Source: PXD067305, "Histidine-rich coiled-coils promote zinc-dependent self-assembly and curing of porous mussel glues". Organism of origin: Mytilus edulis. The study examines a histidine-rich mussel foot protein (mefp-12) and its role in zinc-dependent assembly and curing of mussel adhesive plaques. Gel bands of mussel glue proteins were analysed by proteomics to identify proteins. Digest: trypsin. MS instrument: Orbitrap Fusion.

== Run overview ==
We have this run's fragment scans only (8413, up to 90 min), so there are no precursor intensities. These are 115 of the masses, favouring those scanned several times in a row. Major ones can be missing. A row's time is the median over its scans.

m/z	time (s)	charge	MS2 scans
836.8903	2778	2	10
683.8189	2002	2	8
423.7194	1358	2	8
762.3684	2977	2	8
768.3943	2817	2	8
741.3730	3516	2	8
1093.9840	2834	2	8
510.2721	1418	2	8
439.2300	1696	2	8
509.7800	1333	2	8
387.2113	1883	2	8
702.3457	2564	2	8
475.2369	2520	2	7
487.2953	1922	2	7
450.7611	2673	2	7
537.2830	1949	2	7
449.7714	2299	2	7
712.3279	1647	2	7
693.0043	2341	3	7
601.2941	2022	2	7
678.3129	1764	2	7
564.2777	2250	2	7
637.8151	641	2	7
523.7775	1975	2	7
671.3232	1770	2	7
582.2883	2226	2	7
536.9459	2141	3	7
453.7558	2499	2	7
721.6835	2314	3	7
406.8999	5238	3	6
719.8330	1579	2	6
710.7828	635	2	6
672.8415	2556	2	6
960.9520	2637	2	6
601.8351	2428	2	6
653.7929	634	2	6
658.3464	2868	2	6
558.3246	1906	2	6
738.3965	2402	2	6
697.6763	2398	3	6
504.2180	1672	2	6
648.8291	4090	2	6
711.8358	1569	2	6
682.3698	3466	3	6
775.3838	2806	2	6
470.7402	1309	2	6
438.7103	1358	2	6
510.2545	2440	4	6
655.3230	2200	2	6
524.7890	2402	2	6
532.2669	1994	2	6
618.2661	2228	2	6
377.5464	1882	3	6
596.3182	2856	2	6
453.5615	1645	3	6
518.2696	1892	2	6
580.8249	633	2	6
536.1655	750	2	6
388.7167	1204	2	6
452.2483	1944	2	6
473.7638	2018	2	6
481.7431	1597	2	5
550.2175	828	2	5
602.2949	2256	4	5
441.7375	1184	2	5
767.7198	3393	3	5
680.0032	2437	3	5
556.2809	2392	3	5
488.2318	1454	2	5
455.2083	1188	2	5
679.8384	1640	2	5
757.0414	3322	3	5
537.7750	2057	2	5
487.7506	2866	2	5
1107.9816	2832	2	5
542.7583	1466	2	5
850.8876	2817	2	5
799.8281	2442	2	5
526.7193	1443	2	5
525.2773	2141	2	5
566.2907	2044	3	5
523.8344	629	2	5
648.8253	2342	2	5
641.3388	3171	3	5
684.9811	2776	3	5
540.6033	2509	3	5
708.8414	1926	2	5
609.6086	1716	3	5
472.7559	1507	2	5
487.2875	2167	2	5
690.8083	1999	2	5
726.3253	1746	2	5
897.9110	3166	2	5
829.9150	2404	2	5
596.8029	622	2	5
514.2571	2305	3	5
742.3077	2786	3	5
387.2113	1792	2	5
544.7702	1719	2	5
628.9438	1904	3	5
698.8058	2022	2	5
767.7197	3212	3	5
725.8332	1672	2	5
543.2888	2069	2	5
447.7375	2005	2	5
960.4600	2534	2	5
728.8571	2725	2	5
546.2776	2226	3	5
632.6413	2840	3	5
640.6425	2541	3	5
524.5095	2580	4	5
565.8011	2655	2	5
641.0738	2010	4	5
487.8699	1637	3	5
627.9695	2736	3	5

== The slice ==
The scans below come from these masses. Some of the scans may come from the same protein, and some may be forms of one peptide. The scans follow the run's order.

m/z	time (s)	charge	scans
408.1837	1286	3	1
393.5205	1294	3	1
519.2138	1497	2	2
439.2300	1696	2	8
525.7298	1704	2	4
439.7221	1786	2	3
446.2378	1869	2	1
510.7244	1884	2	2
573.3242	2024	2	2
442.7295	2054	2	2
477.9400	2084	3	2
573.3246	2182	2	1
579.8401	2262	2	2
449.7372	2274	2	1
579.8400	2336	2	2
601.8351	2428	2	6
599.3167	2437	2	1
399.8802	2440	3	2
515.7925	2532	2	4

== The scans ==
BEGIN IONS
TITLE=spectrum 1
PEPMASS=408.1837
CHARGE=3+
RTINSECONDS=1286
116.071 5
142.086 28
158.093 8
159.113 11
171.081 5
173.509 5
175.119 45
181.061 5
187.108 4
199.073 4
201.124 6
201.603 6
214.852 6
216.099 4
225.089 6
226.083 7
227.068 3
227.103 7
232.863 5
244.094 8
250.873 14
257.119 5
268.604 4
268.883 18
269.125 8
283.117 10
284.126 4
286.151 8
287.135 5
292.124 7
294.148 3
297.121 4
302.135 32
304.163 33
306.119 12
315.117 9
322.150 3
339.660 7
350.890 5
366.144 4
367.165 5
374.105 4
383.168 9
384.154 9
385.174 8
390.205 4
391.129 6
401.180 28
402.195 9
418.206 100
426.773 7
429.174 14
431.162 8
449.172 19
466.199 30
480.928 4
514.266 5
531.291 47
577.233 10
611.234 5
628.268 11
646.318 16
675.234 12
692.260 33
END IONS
Top candidate: K[+58.0055]DM[+15.9949]QDLNER - 0.75
Identified fragments: 158.093 y1-NH3 | 159.113 a1 | 175.119 y1 | 216.099 QD-CO internal | 225.089 b3^2 | 244.094 QD internal | 284.126 b2-H2O | 286.151 y2-H2O | 287.135 y2-NH3 | 302.135 b2 | 304.163 y2 | 385.174 b3-CH4SO | 391.129 DM[+15.9949]Q internal | 401.180 y3-NH3 | 418.206 y3 | 431.162 b3-H2O | 449.172 b3 | 514.266 y4-NH3 | 531.291 y4 | 577.233 b4 | 646.318 y5 | 675.234 b5-NH3 | 692.260 b5

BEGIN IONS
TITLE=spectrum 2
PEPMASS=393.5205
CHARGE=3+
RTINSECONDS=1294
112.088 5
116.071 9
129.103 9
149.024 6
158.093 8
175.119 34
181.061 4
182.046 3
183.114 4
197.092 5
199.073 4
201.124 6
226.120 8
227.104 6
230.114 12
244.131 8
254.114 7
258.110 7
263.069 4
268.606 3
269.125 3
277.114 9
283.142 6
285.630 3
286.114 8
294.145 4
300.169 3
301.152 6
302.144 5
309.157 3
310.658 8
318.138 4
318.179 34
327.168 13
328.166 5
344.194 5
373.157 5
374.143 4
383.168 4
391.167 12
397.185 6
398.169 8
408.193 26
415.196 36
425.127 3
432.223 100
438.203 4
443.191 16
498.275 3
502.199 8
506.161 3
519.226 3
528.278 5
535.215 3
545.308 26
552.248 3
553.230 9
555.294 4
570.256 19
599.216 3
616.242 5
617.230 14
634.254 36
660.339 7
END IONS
Top candidate: KDM[+15.9949]QDLNE[+14.0157]R - 0.90
Identified fragments: 112.088 imm(R-NH3) | 158.093 y1-NH3 | 175.119 y1 | 226.120 b2-H2O | 227.104 b2-NH3 | 230.114 NE[+14.0157]-CO internal | 244.131 b2 | 258.110 NE[+14.0157] internal | 263.069 DM[+15.9949] internal | 300.169 y2-H2O | 301.152 y2-NH3 | 318.179 y2 | 327.168 b3-CH4SO | 373.157 b3-H2O | 374.143 b3-NH3 | 391.167 b3 | 415.196 y3-NH3 | 432.223 y3 | 502.199 b4-NH3 | 506.161 DM[+15.9949]QD internal | 519.226 b4 | 528.278 y4-NH3 | 545.308 y4 | 570.256 b5-CH4SO | 616.242 b5-H2O | 617.230 b5-NH3 | 634.254 b5 | 660.339 y5

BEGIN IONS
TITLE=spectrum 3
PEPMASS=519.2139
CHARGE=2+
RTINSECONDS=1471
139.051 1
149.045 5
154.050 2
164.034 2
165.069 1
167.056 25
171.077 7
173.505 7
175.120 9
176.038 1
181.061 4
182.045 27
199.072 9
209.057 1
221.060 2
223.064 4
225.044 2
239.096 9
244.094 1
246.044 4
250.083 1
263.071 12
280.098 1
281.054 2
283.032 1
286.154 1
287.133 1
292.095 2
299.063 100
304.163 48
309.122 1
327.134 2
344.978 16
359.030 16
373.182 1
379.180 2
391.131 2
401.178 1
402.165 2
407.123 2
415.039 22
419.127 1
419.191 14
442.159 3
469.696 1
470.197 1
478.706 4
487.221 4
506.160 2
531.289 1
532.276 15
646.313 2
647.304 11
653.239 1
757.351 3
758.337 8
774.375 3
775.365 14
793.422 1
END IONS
Top candidate: DM[+15.9949]QDLN[+0.9840]ER - 0.99
Identified fragments: 175.120 y1 | 199.072 b2-CH4SO | 263.071 b2 | 286.154 y2-H2O | 304.163 y2 | 327.134 b3-CH4SO | 379.180 y6-H2O^2 | 391.131 b3 | 401.178 y3-H2O | 402.165 y3-NH3 | 419.191 y3 | 442.159 b4-CH4SO | 487.221 p-CH4SO^2 | 506.160 b4 | 532.276 y4 | 647.304 y5 | 757.351 y6-H2O | 758.337 y6-NH3 | 775.365 y6

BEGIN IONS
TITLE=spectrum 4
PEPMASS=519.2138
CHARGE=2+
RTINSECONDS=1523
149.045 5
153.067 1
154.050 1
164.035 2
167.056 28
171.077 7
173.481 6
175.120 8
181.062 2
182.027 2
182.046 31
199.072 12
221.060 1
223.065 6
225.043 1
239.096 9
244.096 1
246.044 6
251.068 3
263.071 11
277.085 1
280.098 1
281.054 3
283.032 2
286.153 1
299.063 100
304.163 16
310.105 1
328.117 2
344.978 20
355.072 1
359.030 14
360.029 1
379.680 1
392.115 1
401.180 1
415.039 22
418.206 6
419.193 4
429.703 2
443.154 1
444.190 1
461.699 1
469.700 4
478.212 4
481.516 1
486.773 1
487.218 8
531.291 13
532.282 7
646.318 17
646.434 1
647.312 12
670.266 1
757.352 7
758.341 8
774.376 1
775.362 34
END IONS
The same precursor as scan 3. A modification may sit on another residue here, which would move the fragments between the two sites. Recurring here: that scan's b2, y1, y2 and y6.
Top candidate: DM[+15.9949]Q[+0.9840]DLNER - 0.98
Identified fragments: 175.120 y1 | 199.072 b2-CH4SO | 263.071 b2 | 286.153 y2-H2O | 304.163 y2 | 328.117 b3-CH4SO | 392.115 b3 | 401.180 y3-NH3 | 418.206 y3 | 429.703 y7-CH4SO^2 | 461.699 y7^2 | 487.218 p-CH4SO^2 | 531.291 y4 | 646.318 y5 | 670.266 b6-CH4SO | 757.352 y6-H2O | 758.341 y6-NH3 | 775.362 y6

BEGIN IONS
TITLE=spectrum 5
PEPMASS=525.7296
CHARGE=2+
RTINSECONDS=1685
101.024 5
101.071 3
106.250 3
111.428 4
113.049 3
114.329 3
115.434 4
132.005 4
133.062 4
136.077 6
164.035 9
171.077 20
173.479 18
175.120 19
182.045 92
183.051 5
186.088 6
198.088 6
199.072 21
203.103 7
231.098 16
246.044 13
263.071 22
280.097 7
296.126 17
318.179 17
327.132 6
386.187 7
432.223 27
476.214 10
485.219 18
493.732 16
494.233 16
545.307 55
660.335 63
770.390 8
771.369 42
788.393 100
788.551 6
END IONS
Against scan 2, the neutral mass is about 128.10 Da lighter. The peaks in common include that scan's y1, y2, y3, y4 and y5. Moved by the same mass: that scan's b3 to 263.071 (b2 here).
Top candidate: DM[+15.9949]QDLNE[+14.0157]R - 0.90
Identified fragments: 101.071 imm(Q) | 175.120 y1 | 199.072 b2-CH4SO | 263.071 b2 | 318.179 y2 | 327.132 b3-CH4SO | 386.187 y6-NH3^2 | 432.223 y3 | 493.732 p-CH4SO^2 | 494.233 p-CH4SO^2 M+1 | 545.307 y4 | 660.335 y5 | 770.390 y6-H2O | 771.369 y6-NH3 | 788.393 y6

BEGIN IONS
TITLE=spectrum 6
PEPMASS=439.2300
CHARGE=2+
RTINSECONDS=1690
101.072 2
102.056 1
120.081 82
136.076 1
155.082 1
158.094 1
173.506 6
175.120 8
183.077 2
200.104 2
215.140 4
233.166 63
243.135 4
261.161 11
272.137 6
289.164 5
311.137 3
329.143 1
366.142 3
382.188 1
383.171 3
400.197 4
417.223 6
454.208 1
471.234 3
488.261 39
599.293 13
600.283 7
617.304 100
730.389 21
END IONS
Top candidate: FLEAQNR - 0.99
Identified fragments: 101.072 imm(Q) | 102.056 imm(E) | 120.081 imm(F) | 158.094 y1-NH3 | 175.120 y1 | 200.104 AQ internal | 215.140 LE-CO internal | 233.166 a2 | 243.135 LE internal | 261.161 b2 | 272.137 y2-NH3 | 289.164 y2 | 400.197 y3-NH3 | 417.223 y3 | 471.234 y4-NH3 | 488.261 y4 | 599.293 y5-H2O | 600.283 y5-NH3 | 617.304 y5 | 730.389 y6

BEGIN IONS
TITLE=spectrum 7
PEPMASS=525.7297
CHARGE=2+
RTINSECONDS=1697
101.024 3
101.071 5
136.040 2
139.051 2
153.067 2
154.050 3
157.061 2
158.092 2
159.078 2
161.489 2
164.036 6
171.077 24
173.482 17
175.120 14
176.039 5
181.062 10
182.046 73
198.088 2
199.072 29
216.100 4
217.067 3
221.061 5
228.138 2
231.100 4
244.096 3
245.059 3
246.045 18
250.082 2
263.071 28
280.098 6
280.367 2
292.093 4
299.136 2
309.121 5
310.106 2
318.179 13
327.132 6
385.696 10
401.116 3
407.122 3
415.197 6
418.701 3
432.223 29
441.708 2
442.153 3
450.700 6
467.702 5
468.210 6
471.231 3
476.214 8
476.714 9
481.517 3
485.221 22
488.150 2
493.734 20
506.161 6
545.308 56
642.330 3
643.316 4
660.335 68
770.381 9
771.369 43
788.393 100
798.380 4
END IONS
Same precursor as scan 5 and at about the same time. Shared peaks include that scan's b2, y1, y2, y3, y4, y5 and y6.
Top candidate: DM[+15.9949]QDLNE[+14.0157]R - 0.90
Identified fragments: 101.071 imm(Q) | 158.092 y1-NH3 | 175.120 y1 | 199.072 b2-CH4SO | 216.100 QD-CO internal | 228.138 LN internal | 244.096 QD internal | 245.059 b2-H2O | 263.071 b2 | 318.179 y2 | 327.132 b3-CH4SO | 385.696 y6-H2O^2 | 415.197 y3-NH3 | 432.223 y3 | 488.150 b4-H2O | 493.734 p-CH4SO^2 | 506.161 b4 | 545.308 y4 | 642.330 y5-H2O | 660.335 y5 | 770.381 y6-H2O | 771.369 y6-NH3 | 788.393 y6

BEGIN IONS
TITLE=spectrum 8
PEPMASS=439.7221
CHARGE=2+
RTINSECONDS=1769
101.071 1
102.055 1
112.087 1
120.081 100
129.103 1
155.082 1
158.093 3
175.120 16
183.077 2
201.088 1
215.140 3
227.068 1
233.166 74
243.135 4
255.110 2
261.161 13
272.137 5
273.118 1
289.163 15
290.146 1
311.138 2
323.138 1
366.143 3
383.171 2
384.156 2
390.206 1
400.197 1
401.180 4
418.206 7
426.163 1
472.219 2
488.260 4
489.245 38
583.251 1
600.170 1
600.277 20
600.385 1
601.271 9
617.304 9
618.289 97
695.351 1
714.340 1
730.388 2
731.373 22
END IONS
Compared with scan 6, this peptide measures about 0.98 Da heavier. The peaks in common include that scan's b2, y1 and y2. Moved by the same mass: that scan's y3 to 418.206, y4 to 489.245, y5 to 618.289, y6 to 731.373.
Top candidate: FLEAQ[+0.9840]NR - 0.55; else FLEAQN[+0.9840]R - 0.40
These differ only in where the modification sits.
Identified fragments (best match): 102.055 imm(E) | 112.087 imm(R-NH3) | 120.081 imm(F) | 158.093 y1-NH3 | 175.120 y1 | 183.077 EA-H2O internal | 201.088 EA internal | 215.140 LE-CO internal | 233.166 a2 | 243.135 LE internal | 261.161 b2 | 272.137 y2-NH3 | 289.163 y2 | 390.206 b3 | 400.197 y3-H2O | 401.180 y3-NH3 | 418.206 y3 | 472.219 y4-NH3 | 489.245 y4 | 600.277 y5-H2O | 618.289 y5 | 714.340 y6-NH3 | 731.373 y6

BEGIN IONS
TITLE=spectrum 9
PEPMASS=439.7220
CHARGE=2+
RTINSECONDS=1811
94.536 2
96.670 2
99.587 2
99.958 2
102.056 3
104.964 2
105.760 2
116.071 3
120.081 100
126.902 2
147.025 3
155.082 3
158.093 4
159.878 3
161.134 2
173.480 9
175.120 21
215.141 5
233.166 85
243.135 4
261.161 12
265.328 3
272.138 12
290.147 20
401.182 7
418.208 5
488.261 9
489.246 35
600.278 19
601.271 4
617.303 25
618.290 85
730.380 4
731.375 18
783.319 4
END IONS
Against scan 6, this peptide measures about 0.98 Da heavier. The peaks in common include that scan's b2 and y1. Moved by the same mass: scan 6's y2 to 290.147, y3 to 418.208, y4 to 489.246, y5 to 618.290, y6 to 731.375.
Top candidate: FLEAQN[+0.9840]R - 0.90; else FLEAQ[+0.9840]NR - 0.05
These differ only in where the modification sits.
Identified fragments (best match): 102.056 imm(E) | 120.081 imm(F) | 158.093 y1-NH3 | 175.120 y1 | 215.141 LE-CO internal | 233.166 a2 | 243.135 LE internal | 261.161 b2 | 272.138 y2-H2O | 290.147 y2 | 401.182 y3-NH3 | 418.208 y3 | 489.246 y4 | 600.278 y5-H2O | 618.290 y5 | 731.375 y6

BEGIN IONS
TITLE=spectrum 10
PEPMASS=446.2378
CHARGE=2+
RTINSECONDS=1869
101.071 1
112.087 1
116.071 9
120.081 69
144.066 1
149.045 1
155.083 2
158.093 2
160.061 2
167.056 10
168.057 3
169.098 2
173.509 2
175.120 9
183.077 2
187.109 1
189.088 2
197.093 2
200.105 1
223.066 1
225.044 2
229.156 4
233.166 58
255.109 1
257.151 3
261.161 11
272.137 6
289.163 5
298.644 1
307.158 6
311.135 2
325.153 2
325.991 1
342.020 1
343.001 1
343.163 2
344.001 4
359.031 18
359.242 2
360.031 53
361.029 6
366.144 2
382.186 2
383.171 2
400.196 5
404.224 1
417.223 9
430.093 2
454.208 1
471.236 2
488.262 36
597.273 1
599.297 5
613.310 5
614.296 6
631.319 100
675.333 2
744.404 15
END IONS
Compared with scan 6, this peptide measures about 14.02 Da heavier. Recurring here: that scan's b2, y1, y2, y3 and y4. Moved by the same mass: that scan's y5 to 631.319, y6 to 744.404.
Top candidate: FLE[+14.0157]AQNR - 0.90
Identified fragments: 101.071 imm(Q) | 112.087 imm(R-NH3) | 120.081 imm(F) | 158.093 y1-NH3 | 175.120 y1 | 200.105 AQ internal | 229.156 LE[+14.0157]-CO internal | 233.166 a2 | 257.151 LE[+14.0157] internal | 261.161 b2 | 272.137 y2-NH3 | 289.163 y2 | 307.158 y5-H2O^2 | 325.153 E[+14.0157]AQ-H2O internal | 343.163 E[+14.0157]AQ internal | 400.196 y3-NH3 | 404.224 b3 | 417.223 y3 | 471.236 y4-NH3 | 488.262 y4 | 613.310 y5-H2O | 614.296 y5-NH3 | 631.319 y5 | 744.404 y6

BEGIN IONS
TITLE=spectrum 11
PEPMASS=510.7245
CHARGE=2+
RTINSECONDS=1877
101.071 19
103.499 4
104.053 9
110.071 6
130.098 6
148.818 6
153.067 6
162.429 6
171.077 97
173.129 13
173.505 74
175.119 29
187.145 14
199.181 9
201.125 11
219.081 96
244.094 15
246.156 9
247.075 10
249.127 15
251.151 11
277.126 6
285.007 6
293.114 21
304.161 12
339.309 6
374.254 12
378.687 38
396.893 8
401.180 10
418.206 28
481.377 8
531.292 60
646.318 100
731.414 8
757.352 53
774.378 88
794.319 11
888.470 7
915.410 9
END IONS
Relative to scan 4, this peptide measures about 16.98 Da lighter. Recurring here: that scan's y1, y2, y3, y4 and y5.
Top candidate: DMQDLNER - 0.95
Identified fragments: 101.071 imm(Q) | 104.053 imm(M) | 175.119 y1 | 219.081 a2 | 244.094 QD internal | 247.075 b2 | 304.161 y2 | 378.687 y6-H2O^2 | 401.180 y3-NH3 | 418.206 y3 | 531.292 y4 | 646.318 y5 | 757.352 y6-NH3 | 774.378 y6

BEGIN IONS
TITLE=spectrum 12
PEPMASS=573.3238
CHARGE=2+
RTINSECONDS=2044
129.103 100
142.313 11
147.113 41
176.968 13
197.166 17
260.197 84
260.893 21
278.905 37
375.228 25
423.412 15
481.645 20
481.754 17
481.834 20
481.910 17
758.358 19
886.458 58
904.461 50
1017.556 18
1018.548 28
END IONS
Top candidate: KLASELEN[+0.9840]LK - 0.99
Identified fragments: 129.103 y1-H2O | 147.113 y1 | 260.197 y2 | 375.228 y3 | 886.458 b8 | 904.461 y8 | 1017.556 y9

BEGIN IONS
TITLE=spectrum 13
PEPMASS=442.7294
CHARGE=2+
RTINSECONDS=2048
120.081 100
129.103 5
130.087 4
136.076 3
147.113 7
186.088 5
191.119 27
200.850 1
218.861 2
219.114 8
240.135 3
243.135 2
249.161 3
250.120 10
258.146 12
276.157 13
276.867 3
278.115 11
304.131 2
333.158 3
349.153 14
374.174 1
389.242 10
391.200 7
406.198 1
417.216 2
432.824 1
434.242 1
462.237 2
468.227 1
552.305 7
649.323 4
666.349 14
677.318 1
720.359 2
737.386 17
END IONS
Top candidate: FANYIEK - 0.99
Identified fragments: 120.081 imm(F) | 129.103 y1-H2O | 130.087 y1-NH3 | 136.076 imm(Y) | 147.113 y1 | 186.088 AN internal | 191.119 a2 | 219.114 b2 | 243.135 IE internal | 250.120 NY-CO internal | 258.146 y2-H2O | 276.157 y2 | 278.115 NY internal | 333.158 b3 | 349.153 ANY internal | 389.242 y3 | 391.200 NYI internal | 406.198 YIE internal | 462.237 ANYI internal | 552.305 y4 | 649.323 y5-NH3 | 666.349 y5 | 720.359 y6-NH3 | 737.386 y6

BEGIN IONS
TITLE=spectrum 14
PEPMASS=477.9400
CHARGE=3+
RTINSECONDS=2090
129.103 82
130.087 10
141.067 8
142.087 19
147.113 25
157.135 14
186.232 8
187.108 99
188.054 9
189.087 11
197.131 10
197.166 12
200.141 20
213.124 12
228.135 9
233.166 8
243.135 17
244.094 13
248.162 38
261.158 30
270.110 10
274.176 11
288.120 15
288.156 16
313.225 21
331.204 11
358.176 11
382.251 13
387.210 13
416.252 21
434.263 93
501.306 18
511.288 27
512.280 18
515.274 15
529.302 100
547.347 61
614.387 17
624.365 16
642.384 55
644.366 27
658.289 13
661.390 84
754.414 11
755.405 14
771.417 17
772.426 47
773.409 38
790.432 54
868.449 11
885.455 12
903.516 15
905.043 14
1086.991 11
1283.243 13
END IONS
Top candidate: KLASELENLK[+58.0055]TK - 0.75
Identified fragments: 129.103 y1-H2O | 130.087 y1-NH3 | 147.113 y1 | 200.141 NL-CO internal | 228.135 NL internal | 243.135 EL internal | 244.094 EN internal | 248.162 y2 | 270.110 ASE-H2O internal | 274.176 y4^2 | 288.120 ASE internal | 288.156 K[+58.0055]T internal | 313.225 b3 | 382.251 b4-H2O | 387.210 y6-NH3^2 | 416.252 y3-H2O | 434.263 y3 | 501.306 a5 | 511.288 b5-H2O | 529.302 b5 | 547.347 y4 | 614.387 a6 | 642.384 b6 | 644.366 y5-NH3 | 661.390 y5 | 772.426 y6-H2O | 773.409 y6-NH3 | 790.432 y6 | 868.449 b8-NH3 | 903.516 y7

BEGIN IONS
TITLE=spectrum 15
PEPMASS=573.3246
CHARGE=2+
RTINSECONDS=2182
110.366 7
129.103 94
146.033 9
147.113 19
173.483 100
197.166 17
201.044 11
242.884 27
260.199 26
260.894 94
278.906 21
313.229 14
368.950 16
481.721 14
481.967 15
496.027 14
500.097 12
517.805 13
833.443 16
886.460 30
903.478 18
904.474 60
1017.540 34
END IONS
The same precursor as scan 12, but 2 min later. Shared peaks include scan 12's b8, y1, y2, y8 and y9.
Top candidate: KLASELEN[+0.9840]LK - 0.95
Identified fragments: 129.103 y1-H2O | 147.113 y1 | 260.199 y2 | 313.229 b3 | 833.443 y7 | 886.460 b8 | 904.474 y8 | 1017.540 y9

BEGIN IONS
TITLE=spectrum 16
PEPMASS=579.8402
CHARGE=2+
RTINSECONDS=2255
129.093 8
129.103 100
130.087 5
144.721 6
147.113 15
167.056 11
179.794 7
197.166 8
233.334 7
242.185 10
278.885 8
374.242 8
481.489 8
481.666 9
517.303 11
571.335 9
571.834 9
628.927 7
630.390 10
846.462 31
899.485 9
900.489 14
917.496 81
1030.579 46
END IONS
Against scan 15, the neutral mass is about 13.03 Da heavier. Shared peaks include scan 15's y1. Shifted by that mass: scan 15's b8 to 899.485, y7 to 846.462, y8 to 917.496, y9 to 1030.579.
Top candidate: KLASELE[+14.0157]NLK - 0.85
Identified fragments: 129.103 y1-H2O | 130.087 y1-NH3 | 147.113 y1 | 242.185 b2 | 374.242 y3 | 517.303 y4 | 571.335 p-NH3^2 | 571.834 p-NH3^2 M+1 | 630.390 y5 | 846.462 y7 | 899.485 b8 | 917.496 y8 | 1030.579 y9

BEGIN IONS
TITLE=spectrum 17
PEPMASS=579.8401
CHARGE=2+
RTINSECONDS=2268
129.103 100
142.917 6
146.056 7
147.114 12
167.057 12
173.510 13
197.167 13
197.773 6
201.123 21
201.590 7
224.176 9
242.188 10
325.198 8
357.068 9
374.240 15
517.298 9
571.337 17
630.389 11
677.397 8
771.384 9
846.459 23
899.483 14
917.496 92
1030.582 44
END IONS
Same precursor as scan 16 and at about the same time. Shared peaks include that scan's b8, y1, y3, y4, y5, y7, y8 and y9.
Top candidate: KLASELE[+14.0157]NLK - 0.85
Identified fragments: 129.103 y1-H2O | 147.114 y1 | 224.176 b2-H2O | 242.188 b2 | 374.240 y3 | 517.298 y4 | 571.337 p-NH3^2 | 630.389 y5 | 846.459 y7 | 899.483 b8 | 917.496 y8 | 1030.582 y9

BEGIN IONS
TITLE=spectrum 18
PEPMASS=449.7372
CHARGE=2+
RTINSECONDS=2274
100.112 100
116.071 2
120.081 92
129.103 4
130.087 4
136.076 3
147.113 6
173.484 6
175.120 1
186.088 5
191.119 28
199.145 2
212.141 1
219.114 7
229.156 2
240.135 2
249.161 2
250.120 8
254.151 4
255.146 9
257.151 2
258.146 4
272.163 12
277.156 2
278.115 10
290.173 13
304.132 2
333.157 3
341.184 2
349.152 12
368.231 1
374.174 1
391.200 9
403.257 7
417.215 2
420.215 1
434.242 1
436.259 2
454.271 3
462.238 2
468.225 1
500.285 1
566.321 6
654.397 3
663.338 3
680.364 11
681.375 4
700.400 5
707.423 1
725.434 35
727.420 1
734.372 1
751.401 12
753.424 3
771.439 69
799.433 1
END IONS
Relative to scan 13, the neutral mass is about 14.02 Da heavier. Shared peaks include scan 13's b2, b3 and y1. Moved by the same mass: that scan's y2 to 290.173, y3 to 403.257, y4 to 566.321, y5 to 680.364, y6 to 751.401.
Top candidate: FANYIE[+14.0157]K - 0.90
Identified fragments: 120.081 imm(F) | 129.103 y1-H2O | 130.087 y1-NH3 | 136.076 imm(Y) | 147.113 y1 | 191.119 a2 | 219.114 b2 | 272.163 y2-H2O | 290.173 y2 | 333.157 b3 | 349.152 ANY internal | 391.200 NYI internal | 403.257 y3 | 420.215 YIE[+14.0157] internal | 462.238 ANYI internal | 566.321 y4 | 663.338 y5-NH3 | 680.364 y5 | 734.372 y6-NH3 | 751.401 y6

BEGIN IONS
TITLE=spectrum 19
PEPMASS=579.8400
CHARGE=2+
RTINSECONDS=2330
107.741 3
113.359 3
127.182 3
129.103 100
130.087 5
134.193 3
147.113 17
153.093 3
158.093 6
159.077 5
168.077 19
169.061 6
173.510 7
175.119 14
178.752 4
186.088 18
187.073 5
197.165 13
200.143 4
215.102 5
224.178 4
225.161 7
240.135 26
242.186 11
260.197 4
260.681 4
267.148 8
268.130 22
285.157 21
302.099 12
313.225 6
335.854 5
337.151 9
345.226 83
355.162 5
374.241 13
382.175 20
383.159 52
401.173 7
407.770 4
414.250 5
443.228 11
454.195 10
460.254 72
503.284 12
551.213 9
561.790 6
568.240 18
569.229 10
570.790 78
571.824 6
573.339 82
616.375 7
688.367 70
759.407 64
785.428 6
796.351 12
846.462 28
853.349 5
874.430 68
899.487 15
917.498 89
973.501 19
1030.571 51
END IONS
Same precursor as scan 17. A modification may sit on another residue here, which would move the fragments between the two sites. The peaks in common include that scan's b2, b8, y1, y3, y7, y8 and y9.
Top candidate: KLASE[+14.0157]LENLK - 0.85
Identified fragments: 129.103 y1-H2O | 130.087 y1-NH3 | 147.113 y1 | 224.178 b2-H2O | 225.161 b2-NH3 | 242.186 b2 | 260.197 y2 | 313.225 b3 | 374.241 y3 | 503.284 y4 | 616.375 y5 | 846.462 y7 | 899.487 b8 | 917.498 y8 | 1030.571 y9

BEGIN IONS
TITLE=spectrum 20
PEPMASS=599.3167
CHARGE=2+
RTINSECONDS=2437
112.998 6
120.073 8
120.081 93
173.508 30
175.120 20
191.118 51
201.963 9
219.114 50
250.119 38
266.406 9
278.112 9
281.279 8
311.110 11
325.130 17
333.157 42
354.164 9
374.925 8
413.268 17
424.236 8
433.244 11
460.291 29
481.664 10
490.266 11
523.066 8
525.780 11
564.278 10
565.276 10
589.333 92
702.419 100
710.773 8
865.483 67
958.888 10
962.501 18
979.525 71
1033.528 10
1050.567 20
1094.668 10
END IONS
Compared with scan 13, the neutral mass is about 313.17 Da heavier. The peaks in common include that scan's b2 and b3. Shifted by that mass: scan 13's y1 to 460.291 (y3 here), y2 to 589.333 (y4 here), y3 to 702.419 (y5 here), y4 to 865.483 (y6 here), y5 to 979.525 (y7 here).
Top candidate: FANYIEK[+58.0055]VR - 0.75
Identified fragments: 120.081 imm(F) | 175.120 y1 | 191.118 a2 | 219.114 b2 | 250.119 NY-CO internal | 278.112 NY internal | 333.157 b3 | 424.236 y6-H2O^2 | 433.244 y6^2 | 460.291 y3 | 490.266 y7^2 | 525.780 y8^2 | 589.333 y4 | 702.419 y5 | 865.483 y6 | 962.501 y7-NH3 | 979.525 y7 | 1033.528 y8-NH3 | 1050.567 y8

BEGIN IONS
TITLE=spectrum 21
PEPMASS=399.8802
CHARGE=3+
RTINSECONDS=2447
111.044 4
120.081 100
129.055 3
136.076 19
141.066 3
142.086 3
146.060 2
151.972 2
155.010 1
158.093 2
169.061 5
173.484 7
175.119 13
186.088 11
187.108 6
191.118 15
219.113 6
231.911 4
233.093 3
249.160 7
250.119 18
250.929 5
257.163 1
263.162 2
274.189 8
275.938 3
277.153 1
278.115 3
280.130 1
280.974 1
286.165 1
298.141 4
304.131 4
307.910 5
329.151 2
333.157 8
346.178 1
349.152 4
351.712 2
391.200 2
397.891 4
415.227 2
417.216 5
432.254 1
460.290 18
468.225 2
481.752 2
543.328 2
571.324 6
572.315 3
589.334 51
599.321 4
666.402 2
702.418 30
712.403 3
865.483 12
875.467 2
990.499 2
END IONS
Relative to scan 13, this peptide measures about 313.17 Da heavier. The peaks in common include that scan's b2 and b3. Moved by the same mass: that scan's y1 to 460.290 (y3 here), y2 to 589.334 (y4 here), y3 to 702.418 (y5 here), y4 to 865.483 (y6 here).
Top candidate: FANYIEK[+58.0055]VR - 0.75
Identified fragments: 120.081 imm(F) | 136.076 imm(Y) | 158.093 y1-NH3 | 175.119 y1 | 186.088 AN internal | 191.118 a2 | 219.113 b2 | 250.119 NY-CO internal | 257.163 y2-NH3 | 274.189 y2 | 278.115 NY internal | 286.165 y4-H2O^2 | 333.157 b3 | 349.152 ANY internal | 351.712 y5^2 | 391.200 NYI internal | 460.290 y3 | 481.752 y7-NH3^2 | 571.324 y4-H2O | 589.334 y4 | 599.321 p^2 | 702.418 y5 | 865.483 y6

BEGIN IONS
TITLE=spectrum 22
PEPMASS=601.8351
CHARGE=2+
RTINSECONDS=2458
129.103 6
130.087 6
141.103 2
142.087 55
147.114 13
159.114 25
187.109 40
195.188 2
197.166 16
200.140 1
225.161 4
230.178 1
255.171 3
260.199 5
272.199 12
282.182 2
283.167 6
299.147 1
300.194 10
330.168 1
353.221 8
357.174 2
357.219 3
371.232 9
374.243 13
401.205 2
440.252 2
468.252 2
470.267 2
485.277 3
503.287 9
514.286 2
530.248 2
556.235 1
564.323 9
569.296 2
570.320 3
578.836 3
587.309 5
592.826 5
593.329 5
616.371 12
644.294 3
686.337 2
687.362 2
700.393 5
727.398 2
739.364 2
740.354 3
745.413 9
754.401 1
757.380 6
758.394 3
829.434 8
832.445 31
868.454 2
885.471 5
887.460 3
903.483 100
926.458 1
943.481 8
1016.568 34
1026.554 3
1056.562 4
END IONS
Against scan 16, this peptide measures about 43.99 Da heavier. The peaks in common include scan 16's y1 and y3. Shifted by that mass: scan 16's b8 to 943.481.
Top candidate: K[+58.0055]LASELENLK - 0.75
Identified fragments: 129.103 y1-H2O | 130.087 y1-NH3 | 147.114 y1 | 159.114 a1 | 260.199 y2 | 272.199 a2 | 282.182 b2-H2O | 283.167 b2-NH3 | 300.194 b2 | 330.168 SEL internal | 353.221 b3-H2O | 357.219 y3-NH3 | 371.232 b3 | 374.243 y3 | 401.205 LASE internal | 440.252 b4-H2O | 470.267 LENL internal | 485.277 y4-H2O | 503.287 y4 | 569.296 b5-H2O | 587.309 b5 | 593.329 p-NH3^2 | 616.371 y5 | 700.393 b6 | 727.398 y6-H2O | 745.413 y6 | 829.434 b7 | 832.445 y7 | 885.471 y8-H2O | 903.483 y8 | 926.458 b8-NH3 | 943.481 b8 | 1016.568 y9 | 1056.562 b9

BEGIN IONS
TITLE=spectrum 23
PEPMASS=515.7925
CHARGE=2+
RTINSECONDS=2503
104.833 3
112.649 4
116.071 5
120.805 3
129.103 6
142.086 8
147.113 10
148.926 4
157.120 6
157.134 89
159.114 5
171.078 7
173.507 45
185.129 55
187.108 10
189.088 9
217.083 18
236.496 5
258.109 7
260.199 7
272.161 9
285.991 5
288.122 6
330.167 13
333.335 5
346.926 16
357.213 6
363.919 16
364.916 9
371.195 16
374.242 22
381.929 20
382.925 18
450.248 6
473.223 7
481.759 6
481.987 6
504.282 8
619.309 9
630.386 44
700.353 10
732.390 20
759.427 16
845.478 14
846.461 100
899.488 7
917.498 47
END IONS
Compared with scan 19, the neutral mass is about 128.10 Da lighter. Shared peaks include that scan's y1, y2, y3, y7 and y8. Shifted by that mass: scan 19's b3 to 185.129 (b2 here).
Top candidate: LASELE[+14.0157]NLK - 0.85
Identified fragments: 129.103 y1-H2O | 147.113 y1 | 157.134 a2 | 185.129 b2 | 189.088 SE-CO internal | 217.083 SE internal | 258.109 E[+14.0157]N internal | 260.199 y2 | 272.161 b3 | 288.122 ASE internal | 330.167 SEL internal | 357.213 y3-NH3 | 371.195 LE[+14.0157]N internal | 374.242 y3 | 450.248 y8-H2O^2 | 473.223 SELE[+14.0157] internal | 630.386 y5 | 759.427 y6 | 846.461 y7 | 899.488 y8-H2O | 917.498 y8

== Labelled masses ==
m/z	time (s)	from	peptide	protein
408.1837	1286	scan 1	K[+58.0055]DM[+15.9949]QDLNER (uncertain)	Uncharacterized protein (A0A8S3TQ41), if the peptide is right
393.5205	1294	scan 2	KDM[+15.9949]QDLNE[+14.0157]R	Uncharacterized protein (A0A8S3TQ41)
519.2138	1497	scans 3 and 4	DM[+15.9949]QDLN[+0.9840]ER	Uncharacterized protein (A0A8S3TQ41)
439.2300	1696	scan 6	FLEAQNR	Uncharacterized protein (A0A8S3TQ41)
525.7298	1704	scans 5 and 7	DM[+15.9949]QDLNE[+14.0157]R	Uncharacterized protein (A0A8S3TQ41)
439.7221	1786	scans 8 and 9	FLEAQN[+0.9840]R (site uncertain)	Uncharacterized protein (A0A8S3TQ41)
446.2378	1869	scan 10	FLE[+14.0157]AQNR	Uncharacterized protein (A0A8S3TQ41)
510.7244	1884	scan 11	DMQDLNER	Uncharacterized protein (A0A8S3TQ41)
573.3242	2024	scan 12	KLASELEN[+0.9840]LK	Uncharacterized protein (A0A8S3TQ41)
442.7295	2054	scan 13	FANYIEK	Uncharacterized protein (A0A8S3TQ41)
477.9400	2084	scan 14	KLASELENLK[+58.0055]TK (uncertain)	Uncharacterized protein (A0A8S3TQ41), if the peptide is right
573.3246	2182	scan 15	KLASELEN[+0.9840]LK	Uncharacterized protein (A0A8S3TQ41)
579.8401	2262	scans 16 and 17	KLASELE[+14.0157]NLK	Uncharacterized protein (A0A8S3TQ41)
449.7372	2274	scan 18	FANYIE[+14.0157]K	Uncharacterized protein (A0A8S3TQ41)
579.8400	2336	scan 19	KLASE[+14.0157]LENLK	Uncharacterized protein (A0A8S3TQ41)
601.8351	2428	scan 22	K[+58.0055]LASELENLK (uncertain)	Uncharacterized protein (A0A8S3TQ41), if the peptide is right
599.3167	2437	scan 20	FANYIEK[+58.0055]VR (uncertain)	Uncharacterized protein (A0A8S3TQ41), if the peptide is right
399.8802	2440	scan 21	FANYIEK[+58.0055]VR (uncertain)	Uncharacterized protein (A0A8S3TQ41), if the peptide is right
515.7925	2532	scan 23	LASELE[+14.0157]NLK	Uncharacterized protein (A0A8S3TQ41)

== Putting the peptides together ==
- Scans 2, 3, 4, 5, 6, 7, 8, 9, 10, 11, 12, 13, 15, 16, 17, 18, 19 and 23: 6 peptides of Uncharacterized protein (MEDL_48358, A0A8S3TQ41). These scans cover residues 109-124 and 127-143 of its 1320 residues. Scans 1, 14, 20, 21 and 22 may belong here too.